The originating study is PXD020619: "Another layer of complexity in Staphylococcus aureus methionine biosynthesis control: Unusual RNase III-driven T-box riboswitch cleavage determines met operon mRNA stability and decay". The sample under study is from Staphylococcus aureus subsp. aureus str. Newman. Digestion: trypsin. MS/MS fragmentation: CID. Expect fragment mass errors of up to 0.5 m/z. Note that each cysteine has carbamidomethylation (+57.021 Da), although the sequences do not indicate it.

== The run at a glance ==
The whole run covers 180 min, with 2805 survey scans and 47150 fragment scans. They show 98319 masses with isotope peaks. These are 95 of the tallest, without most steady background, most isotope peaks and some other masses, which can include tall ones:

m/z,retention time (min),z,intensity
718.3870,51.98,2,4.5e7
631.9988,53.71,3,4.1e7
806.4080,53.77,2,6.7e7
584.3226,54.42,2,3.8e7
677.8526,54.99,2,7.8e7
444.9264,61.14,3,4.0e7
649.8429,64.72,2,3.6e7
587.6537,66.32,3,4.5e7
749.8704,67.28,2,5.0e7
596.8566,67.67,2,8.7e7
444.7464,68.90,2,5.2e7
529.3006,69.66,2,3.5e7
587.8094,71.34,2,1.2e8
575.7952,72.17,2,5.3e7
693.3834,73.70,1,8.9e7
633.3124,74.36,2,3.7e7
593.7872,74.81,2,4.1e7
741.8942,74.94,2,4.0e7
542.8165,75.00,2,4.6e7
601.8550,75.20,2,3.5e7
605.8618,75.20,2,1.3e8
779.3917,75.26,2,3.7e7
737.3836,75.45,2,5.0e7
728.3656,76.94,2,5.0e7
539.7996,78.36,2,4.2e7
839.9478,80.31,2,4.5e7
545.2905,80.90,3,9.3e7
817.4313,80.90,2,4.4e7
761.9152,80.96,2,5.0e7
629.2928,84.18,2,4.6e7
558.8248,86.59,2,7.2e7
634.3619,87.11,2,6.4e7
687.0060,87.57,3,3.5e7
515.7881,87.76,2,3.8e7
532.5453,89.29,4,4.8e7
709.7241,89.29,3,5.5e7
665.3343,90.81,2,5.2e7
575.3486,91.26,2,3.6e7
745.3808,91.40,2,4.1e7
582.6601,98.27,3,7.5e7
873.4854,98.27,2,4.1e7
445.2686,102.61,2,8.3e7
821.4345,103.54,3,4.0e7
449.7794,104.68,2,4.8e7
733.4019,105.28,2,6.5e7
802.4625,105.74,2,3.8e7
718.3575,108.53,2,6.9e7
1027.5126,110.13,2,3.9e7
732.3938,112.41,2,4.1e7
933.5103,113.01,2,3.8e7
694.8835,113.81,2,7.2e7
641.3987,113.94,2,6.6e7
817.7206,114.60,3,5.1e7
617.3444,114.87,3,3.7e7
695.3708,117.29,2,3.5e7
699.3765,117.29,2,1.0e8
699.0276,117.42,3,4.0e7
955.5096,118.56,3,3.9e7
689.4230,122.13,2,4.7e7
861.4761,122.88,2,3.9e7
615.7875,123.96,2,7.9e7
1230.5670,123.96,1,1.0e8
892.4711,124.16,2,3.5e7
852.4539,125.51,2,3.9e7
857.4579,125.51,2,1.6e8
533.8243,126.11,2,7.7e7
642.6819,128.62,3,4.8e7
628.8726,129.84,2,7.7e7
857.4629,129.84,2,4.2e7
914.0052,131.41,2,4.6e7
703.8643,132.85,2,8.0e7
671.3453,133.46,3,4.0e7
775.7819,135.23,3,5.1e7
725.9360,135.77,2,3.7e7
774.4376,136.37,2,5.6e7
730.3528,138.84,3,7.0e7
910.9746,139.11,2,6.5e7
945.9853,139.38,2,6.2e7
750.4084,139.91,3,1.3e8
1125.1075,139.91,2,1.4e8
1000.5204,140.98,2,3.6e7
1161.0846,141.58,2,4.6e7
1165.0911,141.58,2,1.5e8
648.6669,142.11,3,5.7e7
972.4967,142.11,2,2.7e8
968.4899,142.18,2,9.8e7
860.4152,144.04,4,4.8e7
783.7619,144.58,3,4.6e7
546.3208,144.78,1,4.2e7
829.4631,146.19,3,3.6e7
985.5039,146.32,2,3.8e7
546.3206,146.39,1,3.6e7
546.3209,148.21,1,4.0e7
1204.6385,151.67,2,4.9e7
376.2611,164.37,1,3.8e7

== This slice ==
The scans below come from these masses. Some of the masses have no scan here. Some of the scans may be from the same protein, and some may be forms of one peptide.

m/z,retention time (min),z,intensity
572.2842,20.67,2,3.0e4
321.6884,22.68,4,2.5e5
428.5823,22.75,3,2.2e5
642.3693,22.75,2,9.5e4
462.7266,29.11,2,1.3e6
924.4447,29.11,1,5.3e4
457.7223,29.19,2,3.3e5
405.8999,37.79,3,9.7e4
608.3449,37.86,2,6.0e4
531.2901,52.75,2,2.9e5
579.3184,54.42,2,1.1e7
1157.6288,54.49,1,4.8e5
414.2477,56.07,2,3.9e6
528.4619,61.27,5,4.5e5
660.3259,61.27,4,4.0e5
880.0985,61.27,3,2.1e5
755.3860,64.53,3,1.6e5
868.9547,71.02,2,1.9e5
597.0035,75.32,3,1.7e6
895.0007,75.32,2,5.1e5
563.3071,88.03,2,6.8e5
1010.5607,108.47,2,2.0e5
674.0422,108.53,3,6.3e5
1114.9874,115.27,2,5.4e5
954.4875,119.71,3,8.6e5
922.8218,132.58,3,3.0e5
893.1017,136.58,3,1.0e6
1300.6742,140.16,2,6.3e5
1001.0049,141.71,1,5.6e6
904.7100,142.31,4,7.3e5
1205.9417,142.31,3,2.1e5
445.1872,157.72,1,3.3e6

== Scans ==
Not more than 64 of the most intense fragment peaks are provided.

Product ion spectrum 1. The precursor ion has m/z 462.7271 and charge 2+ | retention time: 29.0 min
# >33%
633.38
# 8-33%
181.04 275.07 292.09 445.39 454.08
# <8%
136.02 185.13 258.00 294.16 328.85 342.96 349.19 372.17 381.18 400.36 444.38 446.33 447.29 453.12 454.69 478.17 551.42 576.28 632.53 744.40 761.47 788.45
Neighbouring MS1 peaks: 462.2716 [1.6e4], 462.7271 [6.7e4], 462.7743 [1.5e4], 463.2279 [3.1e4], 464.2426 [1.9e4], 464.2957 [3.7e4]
Likeliest peptide: YQGEYVR(+10) 0.99
Protein: Large ribosomal subunit protein uL6 (rplF, A6QJ77)
Fragment assignments: [(185.13, "y1+"), (275.07, "b2-NH3+"), (292.09, "b2+"), (349.19, "b3+"), (372.17, "y6-H2O++"), (381.18, "y6++"), (447.29, "y3+"), (478.17, "b4+"), (576.28, "y4+"), (633.38, "y5+"), (744.40, "y6-NH3+"), (761.47, "y6+")]

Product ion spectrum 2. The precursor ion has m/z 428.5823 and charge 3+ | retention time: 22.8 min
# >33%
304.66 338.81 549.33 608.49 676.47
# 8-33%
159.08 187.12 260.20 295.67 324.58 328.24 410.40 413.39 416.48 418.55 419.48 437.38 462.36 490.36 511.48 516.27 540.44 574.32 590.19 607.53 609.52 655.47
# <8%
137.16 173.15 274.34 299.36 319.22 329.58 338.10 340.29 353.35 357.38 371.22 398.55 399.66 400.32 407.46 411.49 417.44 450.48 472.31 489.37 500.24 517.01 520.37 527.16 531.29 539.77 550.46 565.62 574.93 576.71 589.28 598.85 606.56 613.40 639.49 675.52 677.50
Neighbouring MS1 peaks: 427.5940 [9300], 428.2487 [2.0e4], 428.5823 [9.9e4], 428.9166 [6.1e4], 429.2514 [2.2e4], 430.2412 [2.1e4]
Likeliest peptide: SVR(+10)PPEPYK(+8)GK(+8) 0.99
Protein: Large ribosomal subunit protein uL6 (rplF, A6QJ77)
Fragment assignments: [(159.08, "a2+"), (187.12, "b2+"), (304.66, "y5++"), (338.81, "b6++"), (353.35, "b3+"), (450.48, "b4+"), (511.48, "y4+"), (540.44, "y9-H2O++"), (549.33, "y9++"), (608.49, "y5+"), (609.52, "y5+ isotope"), (676.47, "b6+"), (677.50, "b6+ isotope")]

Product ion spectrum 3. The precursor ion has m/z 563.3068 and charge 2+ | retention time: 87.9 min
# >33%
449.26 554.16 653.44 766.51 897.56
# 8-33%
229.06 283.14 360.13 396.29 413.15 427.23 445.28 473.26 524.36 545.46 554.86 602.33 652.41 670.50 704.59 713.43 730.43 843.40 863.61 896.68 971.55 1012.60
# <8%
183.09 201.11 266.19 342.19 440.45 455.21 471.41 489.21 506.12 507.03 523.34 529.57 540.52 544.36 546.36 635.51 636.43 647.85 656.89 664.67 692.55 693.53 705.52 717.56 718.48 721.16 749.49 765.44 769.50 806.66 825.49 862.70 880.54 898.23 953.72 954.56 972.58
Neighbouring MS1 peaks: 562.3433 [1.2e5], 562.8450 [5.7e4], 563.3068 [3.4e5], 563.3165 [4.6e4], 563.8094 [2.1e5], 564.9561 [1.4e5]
Likeliest peptide: LDMLEQLQK(+8) 0.99
Protein: NADPH-dependent oxidoreductase (nfrA, Q99WJ6)
Fragment assignments: [(201.11, "a2+"), (229.06, "b2+"), (266.19, "y2-NH3+"), (283.14, "y2+"), (342.19, "b3-H2O+"), (360.13, "b3+"), (396.29, "y3+"), (445.28, "a4+"), (449.26, "y7++"), (455.21, "b4-H2O+"), (473.26, "b4+"), (524.36, "y4+"), (554.16, "p-H2O++"), (602.33, "b5+"), (636.43, "y5-NH3+"), (653.44, "y5+"), (713.43, "b6-NH3+"), (730.43, "b6+"), (749.49, "y6-NH3+"), (766.51, "y6+"), (825.49, "b7-H2O+"), (843.40, "b7+"), (880.54, "y7-NH3+"), (897.56, "y7+"), (971.55, "b8+"), (972.58, "b8+ isotope"), (1012.60, "y8+")]

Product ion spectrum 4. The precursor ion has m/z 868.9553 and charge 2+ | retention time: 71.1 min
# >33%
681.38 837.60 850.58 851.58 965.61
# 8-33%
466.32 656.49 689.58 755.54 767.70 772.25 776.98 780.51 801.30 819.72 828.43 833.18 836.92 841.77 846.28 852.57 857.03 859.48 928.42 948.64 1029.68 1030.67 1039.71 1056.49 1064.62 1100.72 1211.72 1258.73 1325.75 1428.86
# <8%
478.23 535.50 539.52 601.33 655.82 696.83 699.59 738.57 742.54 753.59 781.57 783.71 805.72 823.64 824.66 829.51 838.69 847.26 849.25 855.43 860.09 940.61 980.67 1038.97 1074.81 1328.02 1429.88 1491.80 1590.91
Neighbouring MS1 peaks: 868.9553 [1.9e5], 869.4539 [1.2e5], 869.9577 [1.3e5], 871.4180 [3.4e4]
Likeliest peptide: ALLNNM(ox)VQGVSQGYVK 0.99
Protein: Large ribosomal subunit protein uL6 (rplF, A6QJ77)
Fragment assignments: [(466.32, "y4+"), (656.49, "b6-NH3+"), (681.38, "y6+"), (755.54, "b7-NH3+"), (772.25, "b7+"), (776.98, "y14++"), (780.51, "y7+"), (837.60, "y8+"), (838.69, "y8+ isotope"), (860.09, "p-H2O++"), (940.61, "b9-NH3+"), (965.61, "y9+"), (1039.71, "b10-NH3+"), (1056.49, "b10+"), (1064.62, "y10+"), (1211.72, "y11+"), (1325.75, "y12+"), (1491.80, "b14+"), (1590.91, "b15+")]

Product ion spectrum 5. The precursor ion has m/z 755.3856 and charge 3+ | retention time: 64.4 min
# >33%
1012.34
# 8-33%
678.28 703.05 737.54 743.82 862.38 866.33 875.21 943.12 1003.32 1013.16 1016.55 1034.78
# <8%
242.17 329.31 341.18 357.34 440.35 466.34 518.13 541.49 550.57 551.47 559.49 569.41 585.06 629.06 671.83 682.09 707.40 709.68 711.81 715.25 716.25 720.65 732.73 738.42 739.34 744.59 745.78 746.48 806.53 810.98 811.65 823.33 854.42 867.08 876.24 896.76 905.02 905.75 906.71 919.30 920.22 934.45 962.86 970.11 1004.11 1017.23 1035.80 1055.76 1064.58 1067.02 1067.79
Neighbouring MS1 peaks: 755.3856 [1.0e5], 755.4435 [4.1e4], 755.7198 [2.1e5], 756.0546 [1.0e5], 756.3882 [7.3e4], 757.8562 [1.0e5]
Likeliest peptide: MTFK(+8)QEENTIEVVR(+10)PSDSK(+8) 0.99
Protein: Large ribosomal subunit protein uL6 (rplF, A6QJ77)
Fragment assignments: [(242.17, "y2+"), (357.34, "y3+"), (518.13, "y9++"), (541.49, "y5+"), (559.49, "b9++"), (678.28, "y17+++"), (682.09, "y12++"), (707.40, "y6+"), (737.54, "y13-H2O++"), (746.48, "y13++"), (806.53, "y7+"), (862.38, "b14++"), (866.33, "y15-H2O++"), (875.21, "y15++"), (905.75, "y8+"), (906.71, "y8+ isotope"), (943.12, "y16++"), (1003.32, "b17-H2O++"), (1012.34, "b17++"), (1016.55, "b8+"), (1034.78, "y9+"), (1035.80, "y9+ isotope"), (1055.76, "b18++")]

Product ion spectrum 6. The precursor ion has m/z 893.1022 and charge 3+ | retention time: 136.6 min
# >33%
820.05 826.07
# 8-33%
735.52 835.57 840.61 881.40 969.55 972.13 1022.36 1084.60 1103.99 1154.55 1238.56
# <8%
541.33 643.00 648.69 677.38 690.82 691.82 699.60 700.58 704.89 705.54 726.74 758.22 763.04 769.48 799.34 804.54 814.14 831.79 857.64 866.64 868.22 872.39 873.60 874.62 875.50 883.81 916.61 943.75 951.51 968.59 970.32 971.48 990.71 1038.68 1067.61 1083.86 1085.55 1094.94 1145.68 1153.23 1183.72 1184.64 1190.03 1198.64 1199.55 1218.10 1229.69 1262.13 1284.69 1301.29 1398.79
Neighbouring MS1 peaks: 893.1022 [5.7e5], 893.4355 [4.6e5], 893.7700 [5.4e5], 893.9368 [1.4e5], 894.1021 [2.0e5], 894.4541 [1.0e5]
Likeliest peptide: SNPATYTGVFDDIR(+10)DVFAQTNEAK(+8) 0.99
Protein: UvrABC system protein A (uvrA, P63382)
Fragment assignments: [(705.54, "y12++"), (735.52, "b7+"), (763.04, "y13++"), (769.48, "y7+"), (820.05, "y14++ or y22-H2O+++"), (826.07, "y22+++"), (881.40, "b16++"), (916.61, "y8+"), (972.13, "y17++"), (990.71, "b18++"), (1022.36, "y18++"), (1038.68, "b10+"), (1103.99, "y19++"), (1154.55, "y20++"), (1238.56, "y22++"), (1262.13, "b23++")]

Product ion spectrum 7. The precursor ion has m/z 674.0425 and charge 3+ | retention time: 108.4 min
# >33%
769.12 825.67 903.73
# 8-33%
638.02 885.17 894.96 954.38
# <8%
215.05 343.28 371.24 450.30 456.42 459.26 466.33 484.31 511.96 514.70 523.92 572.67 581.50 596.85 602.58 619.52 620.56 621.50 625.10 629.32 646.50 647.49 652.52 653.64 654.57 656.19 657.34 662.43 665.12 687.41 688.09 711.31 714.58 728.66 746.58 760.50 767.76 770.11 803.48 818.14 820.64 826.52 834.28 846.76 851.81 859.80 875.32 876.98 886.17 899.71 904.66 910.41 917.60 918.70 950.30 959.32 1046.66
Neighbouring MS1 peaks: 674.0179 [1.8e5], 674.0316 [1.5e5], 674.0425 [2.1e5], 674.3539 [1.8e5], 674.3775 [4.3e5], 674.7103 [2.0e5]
Likeliest peptide: LTGVLYVLDEPSIGLHQR(+10) 0.99
Protein: UvrABC system protein A (uvrA, P63382)
Fragment assignments: [(371.24, "b4+"), (484.31, "b5+"), (523.92, "y9++"), (581.50, "y10++"), (620.56, "y5+"), (621.50, "y5+ isotope"), (638.02, "y11++"), (647.49, "b6+"), (687.41, "y12++"), (769.12, "y13++"), (825.67, "y14++"), (875.32, "y15++"), (894.96, "y16-H2O++ or y16-NH3++"), (903.73, "y16++"), (917.60, "y8+"), (918.70, "y8+ isotope"), (954.38, "y17++")]

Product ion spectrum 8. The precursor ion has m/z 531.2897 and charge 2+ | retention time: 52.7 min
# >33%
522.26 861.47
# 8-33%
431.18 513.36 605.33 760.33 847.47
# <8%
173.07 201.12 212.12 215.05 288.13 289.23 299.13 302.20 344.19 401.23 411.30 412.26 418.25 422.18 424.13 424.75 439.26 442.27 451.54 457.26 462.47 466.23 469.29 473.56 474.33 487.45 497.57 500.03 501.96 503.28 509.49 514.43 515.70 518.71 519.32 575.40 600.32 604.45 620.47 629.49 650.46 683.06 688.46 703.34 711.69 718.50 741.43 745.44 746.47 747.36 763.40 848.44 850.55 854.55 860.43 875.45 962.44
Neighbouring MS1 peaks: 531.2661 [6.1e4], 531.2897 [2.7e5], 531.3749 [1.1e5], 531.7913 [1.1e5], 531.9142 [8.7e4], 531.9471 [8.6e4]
Likeliest peptide: SLTGQYLSGK(+8) 0.99
Protein: UvrABC system protein A (uvrA, P63382)
Fragment assignments: [(173.07, "a2+"), (201.12, "b2+"), (288.13, "y5++"), (299.13, "y3+"), (302.20, "b3+"), (412.26, "y4+"), (431.18, "y8++"), (522.26, "p-H2O++"), (575.40, "y5+"), (703.34, "y6+"), (745.44, "b7-H2O+"), (760.33, "y7+"), (763.40, "b7+"), (861.47, "y8+")]

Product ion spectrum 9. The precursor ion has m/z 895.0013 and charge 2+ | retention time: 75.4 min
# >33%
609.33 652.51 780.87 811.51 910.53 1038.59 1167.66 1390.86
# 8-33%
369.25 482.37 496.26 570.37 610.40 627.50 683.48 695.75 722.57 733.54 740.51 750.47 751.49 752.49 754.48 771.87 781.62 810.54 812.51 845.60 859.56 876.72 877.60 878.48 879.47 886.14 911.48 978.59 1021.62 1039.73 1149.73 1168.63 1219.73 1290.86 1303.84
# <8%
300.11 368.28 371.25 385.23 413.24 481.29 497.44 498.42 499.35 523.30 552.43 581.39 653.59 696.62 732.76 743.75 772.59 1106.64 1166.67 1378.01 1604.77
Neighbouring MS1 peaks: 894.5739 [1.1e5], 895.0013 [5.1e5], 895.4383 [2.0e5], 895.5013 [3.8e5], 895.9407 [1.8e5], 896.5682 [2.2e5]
Likeliest peptide: VEGISK(+8)EQVGALASNIR(+10) 0.99
Protein: Large ribosomal subunit protein uL6 (rplF, A6QJ77)
Fragment assignments: [(371.25, "a4+"), (481.29, "y4-H2O+"), (482.37, "y4-NH3+"), (499.35, "y4+"), (552.43, "y5-H2O+"), (570.37, "y5+"), (652.51, "y12++"), (683.48, "y6+"), (733.54, "b7-H2O+"), (751.49, "b7+"), (754.48, "y7+"), (780.87, "y15++"), (811.51, "y8+"), (812.51, "y8+ isotope"), (845.60, "y16++"), (879.47, "b8+"), (886.14, "p-H2O++"), (910.53, "y9+"), (911.48, "y9+ isotope"), (978.59, "b9+"), (1021.62, "y10-NH3+"), (1038.59, "y10+"), (1039.73, "y10+ isotope"), (1106.64, "b11+"), (1149.73, "y11-H2O+"), (1167.66, "y11+"), (1168.63, "y11+ isotope"), (1219.73, "b12+"), (1290.86, "b13+"), (1303.84, "y12+"), (1390.86, "y13+"), (1604.77, "b16+")]

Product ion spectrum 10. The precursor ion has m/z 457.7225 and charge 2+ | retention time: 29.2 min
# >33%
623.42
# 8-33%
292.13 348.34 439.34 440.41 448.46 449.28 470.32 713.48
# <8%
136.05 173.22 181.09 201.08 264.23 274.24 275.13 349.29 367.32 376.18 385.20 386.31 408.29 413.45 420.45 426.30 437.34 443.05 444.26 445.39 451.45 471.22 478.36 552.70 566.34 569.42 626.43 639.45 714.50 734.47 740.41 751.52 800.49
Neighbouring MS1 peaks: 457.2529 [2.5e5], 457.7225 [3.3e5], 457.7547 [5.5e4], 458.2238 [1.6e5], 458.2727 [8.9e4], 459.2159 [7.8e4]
Compared with scan 1, this peptide measures about 10.01 Da lighter. Recurring here: scan 1's b2+. Shifted by that mass, divided by the ion's charge: that scan's y3+ to 437.34, y4+ to 566.34, y5+ to 623.42, y6+ to 751.52, y6++ to 376.18.
Likeliest peptide: YQGEYVR 0.99
Protein: Large ribosomal subunit protein uL6 (rplF, A6QJ77)
Fragment assignments: [(275.13, "b2-NH3+"), (292.13, "b2+"), (367.32, "y6-H2O++"), (376.18, "y6++"), (437.34, "y3+"), (448.46, "p-H2O++"), (566.34, "y4+"), (623.42, "y5+"), (734.47, "y6-NH3+"), (740.41, "b6+"), (751.52, "y6+")]

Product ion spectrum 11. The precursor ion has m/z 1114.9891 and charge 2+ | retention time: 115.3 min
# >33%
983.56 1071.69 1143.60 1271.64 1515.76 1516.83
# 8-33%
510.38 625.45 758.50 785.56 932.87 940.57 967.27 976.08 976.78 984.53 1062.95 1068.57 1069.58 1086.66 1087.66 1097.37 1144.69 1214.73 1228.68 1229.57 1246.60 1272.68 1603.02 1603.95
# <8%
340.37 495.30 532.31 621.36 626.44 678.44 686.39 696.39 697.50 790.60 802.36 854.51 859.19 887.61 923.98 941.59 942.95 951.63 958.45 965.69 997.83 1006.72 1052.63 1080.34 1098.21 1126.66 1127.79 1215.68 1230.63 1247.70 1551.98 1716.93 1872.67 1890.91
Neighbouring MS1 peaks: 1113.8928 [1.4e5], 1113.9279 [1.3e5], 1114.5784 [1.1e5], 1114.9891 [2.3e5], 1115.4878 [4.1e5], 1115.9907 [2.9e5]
Likeliest peptide: MFSFNSPFGACPTCDGLGQK(+8) 0.99
Protein: UvrABC system protein A (uvrA, P63382)
Fragment assignments: [(340.37, "y3+"), (495.30, "b4-H2O+"), (510.38, "y5+"), (625.45, "y6+"), (686.39, "a6+"), (696.39, "b6-H2O+"), (758.50, "y14++"), (785.56, "y7+"), (859.19, "y16++"), (932.87, "y17++"), (940.57, "b8-H2O+"), (958.45, "b8+"), (965.69, "y9-H2O+"), (967.27, "y18-H2O++"), (976.08, "y18++"), (983.56, "y9+"), (984.53, "y9+ isotope"), (1068.57, "b10-H2O+"), (1069.58, "b10-NH3+"), (1086.66, "b10+"), (1087.66, "b10+ isotope"), (1126.66, "y10-NH3+"), (1127.79, "y10-NH3+ isotope"), (1143.60, "y10+"), (1144.69, "y10+ isotope"), (1214.73, "y11+"), (1215.68, "y11+ isotope"), (1228.68, "b11-H2O+"), (1229.57, "b11-NH3+"), (1230.63, "b11-NH3+ isotope"), (1246.60, "b11+"), (1247.70, "b11+ isotope"), (1271.64, "y12+"), (1272.68, "y12+ isotope"), (1515.76, "y14+"), (1516.83, "y14+ isotope"), (1716.93, "y16+")]

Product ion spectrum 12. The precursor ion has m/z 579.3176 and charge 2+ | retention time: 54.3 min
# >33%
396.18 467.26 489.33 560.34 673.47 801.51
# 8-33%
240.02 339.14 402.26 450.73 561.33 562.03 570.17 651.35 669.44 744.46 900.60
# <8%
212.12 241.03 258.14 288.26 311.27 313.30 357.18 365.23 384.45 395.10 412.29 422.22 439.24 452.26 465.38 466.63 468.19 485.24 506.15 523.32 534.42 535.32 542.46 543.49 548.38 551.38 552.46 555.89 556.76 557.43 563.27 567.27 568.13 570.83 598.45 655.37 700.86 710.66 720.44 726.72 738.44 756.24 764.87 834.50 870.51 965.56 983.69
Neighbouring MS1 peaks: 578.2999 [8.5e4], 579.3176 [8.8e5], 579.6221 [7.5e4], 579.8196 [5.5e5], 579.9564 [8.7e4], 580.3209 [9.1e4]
Likeliest peptide: EQVGALASNIR 0.99
Protein: Large ribosomal subunit protein uL6 (rplF, A6QJ77)
Fragment assignments: [(240.02, "b2-H2O+"), (258.14, "b2+"), (288.26, "y2+"), (339.14, "b3-H2O+"), (357.18, "b3+"), (396.18, "b4-H2O+"), (402.26, "y3+"), (450.73, "y9++"), (467.26, "b5-H2O+"), (485.24, "b5+"), (489.33, "y4+"), (560.34, "y5+"), (561.33, "y5+ isotope"), (570.17, "p-H2O++"), (598.45, "b6+"), (651.35, "b7-H2O+"), (669.44, "b7+"), (673.47, "y6+"), (738.44, "b8-H2O+"), (744.46, "y7+"), (801.51, "y8+"), (870.51, "b9+"), (900.60, "y9+"), (965.56, "b10-H2O+"), (983.69, "b10+")]

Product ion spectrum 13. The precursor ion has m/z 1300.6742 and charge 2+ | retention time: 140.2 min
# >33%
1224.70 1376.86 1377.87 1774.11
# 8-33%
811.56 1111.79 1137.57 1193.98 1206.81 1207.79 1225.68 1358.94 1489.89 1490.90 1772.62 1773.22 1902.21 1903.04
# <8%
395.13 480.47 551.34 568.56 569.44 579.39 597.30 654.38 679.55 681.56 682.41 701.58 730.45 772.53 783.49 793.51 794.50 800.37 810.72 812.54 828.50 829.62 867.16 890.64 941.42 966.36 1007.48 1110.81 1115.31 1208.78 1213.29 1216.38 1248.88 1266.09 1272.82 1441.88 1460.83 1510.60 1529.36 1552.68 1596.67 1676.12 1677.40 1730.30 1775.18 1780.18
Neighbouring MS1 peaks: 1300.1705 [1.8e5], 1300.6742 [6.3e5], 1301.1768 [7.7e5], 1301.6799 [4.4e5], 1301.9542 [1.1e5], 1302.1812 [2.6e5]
Likeliest peptide: TLNEGAIEPWIPTSSDFYPTLLK(+8) 0.90
Protein: UvrABC system protein A (uvrA, P63382)
Fragment assignments: [(568.56, "b6-H2O+"), (579.39, "y5+"), (681.56, "b7-H2O+"), (682.41, "b7-NH3+"), (810.72, "b8-H2O+"), (811.56, "b8-NH3+"), (812.54, "b8-NH3+ isotope"), (828.50, "b8+"), (829.62, "b8+ isotope"), (1111.79, "b10+"), (1193.98, "y21++"), (1206.81, "b11-H2O+"), (1224.70, "b11+"), (1225.68, "b11+ isotope"), (1358.94, "y12-H2O+"), (1376.86, "y12+"), (1377.87, "y12+ isotope"), (1489.89, "y13+"), (1490.90, "y13+ isotope"), (1676.12, "y14+"), (1773.22, "y15+"), (1902.21, "y16+"), (1903.04, "y16+ isotope")]

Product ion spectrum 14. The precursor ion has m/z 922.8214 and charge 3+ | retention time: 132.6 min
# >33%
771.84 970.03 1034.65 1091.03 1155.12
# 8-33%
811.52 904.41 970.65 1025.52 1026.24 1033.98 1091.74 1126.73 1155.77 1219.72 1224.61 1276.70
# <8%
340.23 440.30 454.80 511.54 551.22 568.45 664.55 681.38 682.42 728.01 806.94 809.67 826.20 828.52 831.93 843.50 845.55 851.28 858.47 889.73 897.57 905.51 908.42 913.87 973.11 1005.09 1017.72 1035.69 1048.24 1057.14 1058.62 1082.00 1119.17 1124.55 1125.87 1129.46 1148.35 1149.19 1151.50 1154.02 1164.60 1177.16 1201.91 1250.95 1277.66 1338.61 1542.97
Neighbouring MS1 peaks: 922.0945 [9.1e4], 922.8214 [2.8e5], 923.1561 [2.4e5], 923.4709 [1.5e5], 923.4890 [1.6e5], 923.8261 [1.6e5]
Relative to scan 13, the neutral mass is about 166.11 Da heavier. The peaks in common include scan 13's b11+. Moved by the same mass, divided by the ion's charge: scan 13's y12+ to 1542.97 (y13+ here), y21++ to 1276.70 (y22++ here).
Likeliest peptide: TLNEGAIEPWIPTSSDFYPTLLK(+8)R(+10) 0.90
Protein: UvrABC system protein A (uvrA, P63382)
Fragment assignments: [(440.30, "b4-H2O+"), (454.80, "y7++"), (681.38, "b7-H2O+"), (771.84, "y13++"), (811.52, "b8-NH3+"), (970.03, "y16++"), (1025.52, "y17-H2O++"), (1034.65, "y17++"), (1091.03, "y18++"), (1126.73, "y19++"), (1155.12, "y20++"), (1219.72, "y21++"), (1224.61, "b11+"), (1276.70, "y22++"), (1542.97, "y13+")]

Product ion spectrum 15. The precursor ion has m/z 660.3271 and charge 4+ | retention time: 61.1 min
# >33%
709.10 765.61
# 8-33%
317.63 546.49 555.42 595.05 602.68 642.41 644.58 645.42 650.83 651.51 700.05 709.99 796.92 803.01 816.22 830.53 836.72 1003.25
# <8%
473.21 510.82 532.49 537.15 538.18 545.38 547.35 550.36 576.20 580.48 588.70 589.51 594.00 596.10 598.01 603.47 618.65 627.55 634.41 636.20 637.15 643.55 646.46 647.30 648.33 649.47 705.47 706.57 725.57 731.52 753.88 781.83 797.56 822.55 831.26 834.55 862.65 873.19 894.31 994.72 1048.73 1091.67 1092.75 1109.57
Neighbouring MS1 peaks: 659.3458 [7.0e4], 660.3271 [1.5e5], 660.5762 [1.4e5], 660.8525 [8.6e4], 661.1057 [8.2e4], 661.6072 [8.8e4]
Likeliest peptide: MTFKQEENTIEVVRPSDSKEDR 0.99
Protein: Large ribosomal subunit protein uL6 (rplF, A6QJ77)
Fragment assignments: [(317.63, "y5++"), (555.42, "b9++"), (595.05, "y10++"), (634.41, "y5+"), (644.58, "y11++"), (700.05, "y12-H2O++"), (709.10, "y12++"), (765.61, "y13++"), (803.01, "y20+++"), (816.22, "y14++"), (873.19, "y15++"), (894.31, "b7+"), (1003.25, "b17++"), (1109.57, "b9+")]

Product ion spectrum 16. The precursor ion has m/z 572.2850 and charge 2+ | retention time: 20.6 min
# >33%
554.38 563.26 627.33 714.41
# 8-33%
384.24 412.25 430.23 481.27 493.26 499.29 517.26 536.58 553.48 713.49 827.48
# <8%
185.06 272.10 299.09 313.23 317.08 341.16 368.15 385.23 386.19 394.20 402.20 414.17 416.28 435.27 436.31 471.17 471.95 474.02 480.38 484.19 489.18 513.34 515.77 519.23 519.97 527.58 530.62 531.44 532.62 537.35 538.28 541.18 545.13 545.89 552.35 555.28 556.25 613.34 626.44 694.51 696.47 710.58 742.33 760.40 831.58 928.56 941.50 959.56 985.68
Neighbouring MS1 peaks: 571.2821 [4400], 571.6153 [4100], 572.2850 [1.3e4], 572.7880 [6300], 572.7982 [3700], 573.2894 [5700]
Likeliest peptide: ASGTLSGGEAQR(+10) 0.99
Protein: UvrABC system protein A (uvrA, P63382)
Fragment assignments: [(299.09, "b4-H2O+"), (313.23, "y2+"), (384.24, "y3+"), (385.23, "y3+ isotope"), (402.20, "a5+"), (412.25, "b5-H2O+"), (430.23, "b5+"), (493.26, "y10++"), (499.29, "b6-H2O+"), (513.34, "y4+"), (517.26, "b6+"), (552.35, "y5-H2O+"), (563.26, "p-H2O++"), (613.34, "b8-H2O+"), (627.33, "y6+"), (714.41, "y7+"), (742.33, "b9-H2O+"), (760.40, "b9+"), (827.48, "y8+"), (928.56, "y9+"), (941.50, "b11-H2O+"), (959.56, "b11+")]

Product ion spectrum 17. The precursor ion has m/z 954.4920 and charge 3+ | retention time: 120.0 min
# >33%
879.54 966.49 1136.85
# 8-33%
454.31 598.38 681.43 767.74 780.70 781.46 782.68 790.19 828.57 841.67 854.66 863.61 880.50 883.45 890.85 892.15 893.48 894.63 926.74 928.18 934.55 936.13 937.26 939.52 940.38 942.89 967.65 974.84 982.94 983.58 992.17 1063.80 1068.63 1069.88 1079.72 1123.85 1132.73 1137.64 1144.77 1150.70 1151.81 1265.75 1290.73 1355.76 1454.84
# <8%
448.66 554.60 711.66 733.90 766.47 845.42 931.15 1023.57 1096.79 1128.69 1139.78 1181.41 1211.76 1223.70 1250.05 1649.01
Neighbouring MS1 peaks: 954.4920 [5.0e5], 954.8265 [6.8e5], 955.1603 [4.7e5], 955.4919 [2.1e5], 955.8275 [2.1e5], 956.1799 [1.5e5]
Likeliest peptide: QFLGQMDK(+8)PDVDTIEGLSPAISIDQK(+8) 0.90
Protein: UvrABC system protein A (uvrA, P63382)
Fragment assignments: [(598.38, "y5+"), (790.19, "b14-H2O++"), (854.66, "b15-H2O++"), (863.61, "b15++"), (879.54, "y8+"), (880.50, "y8+ isotope"), (892.15, "b16++"), (939.52, "b8-NH3+ or b17-H2O++"), (966.49, "y9+"), (967.65, "y9+ isotope"), (992.17, "b18++"), (1079.72, "y10+"), (1123.85, "b21-H2O++"), (1132.73, "b21++"), (1136.85, "y11+"), (1144.77, "y21++"), (1223.70, "b23-H2O++"), (1265.75, "y12+")]

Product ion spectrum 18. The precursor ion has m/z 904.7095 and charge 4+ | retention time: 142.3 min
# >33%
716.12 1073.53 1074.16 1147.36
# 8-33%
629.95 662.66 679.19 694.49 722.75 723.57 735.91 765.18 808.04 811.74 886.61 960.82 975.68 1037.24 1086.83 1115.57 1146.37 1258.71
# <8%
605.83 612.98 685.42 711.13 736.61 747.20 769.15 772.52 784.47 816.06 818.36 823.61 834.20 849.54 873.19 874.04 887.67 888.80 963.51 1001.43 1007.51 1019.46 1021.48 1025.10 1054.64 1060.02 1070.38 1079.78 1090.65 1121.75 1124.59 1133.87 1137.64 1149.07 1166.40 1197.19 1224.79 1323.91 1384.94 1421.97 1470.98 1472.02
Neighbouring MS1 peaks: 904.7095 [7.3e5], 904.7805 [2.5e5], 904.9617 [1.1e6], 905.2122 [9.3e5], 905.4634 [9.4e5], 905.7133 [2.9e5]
Likeliest peptide: VR(+10)EILDLPDYVFPVFGMAVGEPADDENGAAK(+8)PR(+10) 0.99
Protein: NADPH-dependent oxidoreductase (nfrA, Q99WJ6)
Fragment assignments: [(629.95, "y12++"), (662.66, "b11++"), (694.49, "y13++"), (716.12, "y21+++"), (735.91, "b12++"), (736.61, "b6+"), (765.18, "y22+++"), (808.04, "y16++"), (849.54, "b7+"), (975.68, "y9+"), (1025.10, "y20++"), (1037.24, "b18++ or y29+++"), (1073.53, "y21++"), (1086.83, "b19++"), (1090.65, "y10+"), (1115.57, "b20++"), (1147.36, "y22++"), (1224.79, "b10+"), (1258.71, "y12+"), (1323.91, "b11+"), (1470.98, "b12+"), (1472.02, "b12+ isotope")]

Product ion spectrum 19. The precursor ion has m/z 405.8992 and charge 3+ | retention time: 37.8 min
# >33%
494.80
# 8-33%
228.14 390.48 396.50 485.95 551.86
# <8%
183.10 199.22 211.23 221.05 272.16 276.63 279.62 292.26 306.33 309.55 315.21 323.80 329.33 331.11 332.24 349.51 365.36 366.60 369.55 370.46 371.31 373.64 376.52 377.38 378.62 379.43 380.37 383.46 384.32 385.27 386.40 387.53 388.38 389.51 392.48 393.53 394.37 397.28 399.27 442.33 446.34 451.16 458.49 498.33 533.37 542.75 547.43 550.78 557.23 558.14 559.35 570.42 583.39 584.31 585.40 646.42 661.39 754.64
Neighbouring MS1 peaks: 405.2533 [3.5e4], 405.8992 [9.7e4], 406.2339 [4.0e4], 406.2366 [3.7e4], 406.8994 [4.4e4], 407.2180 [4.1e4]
Likeliest peptide: INPHALQAVSR(+10) 0.99
Protein: Uncharacterized protein (NWMN_2558, A0A0H3KFD5)
Fragment assignments: [(228.14, "b2+"), (272.16, "y2+"), (371.31, "y3+"), (442.33, "y4+"), (446.34, "y8++"), (485.95, "y9-H2O++"), (494.80, "y9++"), (551.86, "y10++"), (570.42, "y5+")]

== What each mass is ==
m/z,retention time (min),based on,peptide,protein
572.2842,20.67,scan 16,ASGTLSGGEAQR(+10),uvrA
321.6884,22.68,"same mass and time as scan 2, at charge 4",SVR(+10)PPEPYK(+8)GK(+8),rplF
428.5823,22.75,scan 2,SVR(+10)PPEPYK(+8)GK(+8),rplF
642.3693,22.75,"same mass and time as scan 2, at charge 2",SVR(+10)PPEPYK(+8)GK(+8),rplF
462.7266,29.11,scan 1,YQGEYVR(+10),rplF
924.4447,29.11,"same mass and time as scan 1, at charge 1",YQGEYVR(+10),rplF
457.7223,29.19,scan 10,YQGEYVR,rplF
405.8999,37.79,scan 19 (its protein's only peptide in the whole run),INPHALQAVSR(+10),Uncharacterized protein (A0A0H3KFD5) (rests on one peptide)
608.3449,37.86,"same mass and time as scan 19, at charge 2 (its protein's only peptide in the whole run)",INPHALQAVSR(+10),Uncharacterized protein (A0A0H3KFD5) (rests on one peptide)
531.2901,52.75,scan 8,SLTGQYLSGK(+8),uvrA
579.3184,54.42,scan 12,EQVGALASNIR,rplF
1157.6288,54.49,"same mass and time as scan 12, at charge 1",EQVGALASNIR,rplF
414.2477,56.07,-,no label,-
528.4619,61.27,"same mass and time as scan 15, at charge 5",MTFKQEENTIEVVRPSDSKEDR,rplF
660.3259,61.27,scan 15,MTFKQEENTIEVVRPSDSKEDR,rplF
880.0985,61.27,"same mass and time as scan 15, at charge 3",MTFKQEENTIEVVRPSDSKEDR,rplF
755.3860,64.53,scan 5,MTFK(+8)QEENTIEVVR(+10)PSDSK(+8),rplF
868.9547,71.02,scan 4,ALLNNM(ox)VQGVSQGYVK,rplF
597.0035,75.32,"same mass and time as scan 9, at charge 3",VEGISK(+8)EQVGALASNIR(+10),rplF
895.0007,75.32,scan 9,VEGISK(+8)EQVGALASNIR(+10),rplF
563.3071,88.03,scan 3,LDMLEQLQK(+8),nfrA
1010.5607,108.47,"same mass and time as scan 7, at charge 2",LTGVLYVLDEPSIGLHQR(+10),uvrA
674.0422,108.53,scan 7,LTGVLYVLDEPSIGLHQR(+10),uvrA
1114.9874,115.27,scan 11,MFSFNSPFGACPTCDGLGQK(+8),uvrA
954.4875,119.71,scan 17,QFLGQMDK(+8)PDVDTIEGLSPAISIDQK(+8),uvrA
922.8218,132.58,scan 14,TLNEGAIEPWIPTSSDFYPTLLK(+8)R(+10),uvrA
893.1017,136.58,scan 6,SNPATYTGVFDDIR(+10)DVFAQTNEAK(+8),uvrA
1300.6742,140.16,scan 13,TLNEGAIEPWIPTSSDFYPTLLK(+8),uvrA
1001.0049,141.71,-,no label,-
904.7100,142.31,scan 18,VR(+10)EILDLPDYVFPVFGMAVGEPADDENGAAK(+8)PR(+10),nfrA
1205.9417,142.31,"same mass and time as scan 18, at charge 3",VR(+10)EILDLPDYVFPVFGMAVGEPADDENGAAK(+8)PR(+10),nfrA
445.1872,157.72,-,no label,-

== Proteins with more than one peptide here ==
- Scans 1, 2, 4, 5, 9, 10, 12 and 15: 7 peptides of Large ribosomal subunit protein uL6 (rplF, A6QJ77). These scans cover residues 41-62, 70-85, 133-160 and 164-170 of its 178 residues.
- Scans 3 and 18: 2 peptides of NADPH-dependent oxidoreductase (nfrA, Q99WJ6). These scans cover residues 145-177 and 237-245 of its 251 residues.
- Scans 6, 7, 8, 11, 13, 14, 16 and 17: 8 peptides of UvrABC system protein A (uvrA, P63382). These scans cover residues 65-90, 266-285, 300-323, 483-494, 505-522, 586-595 and 697-720 of its 948 residues.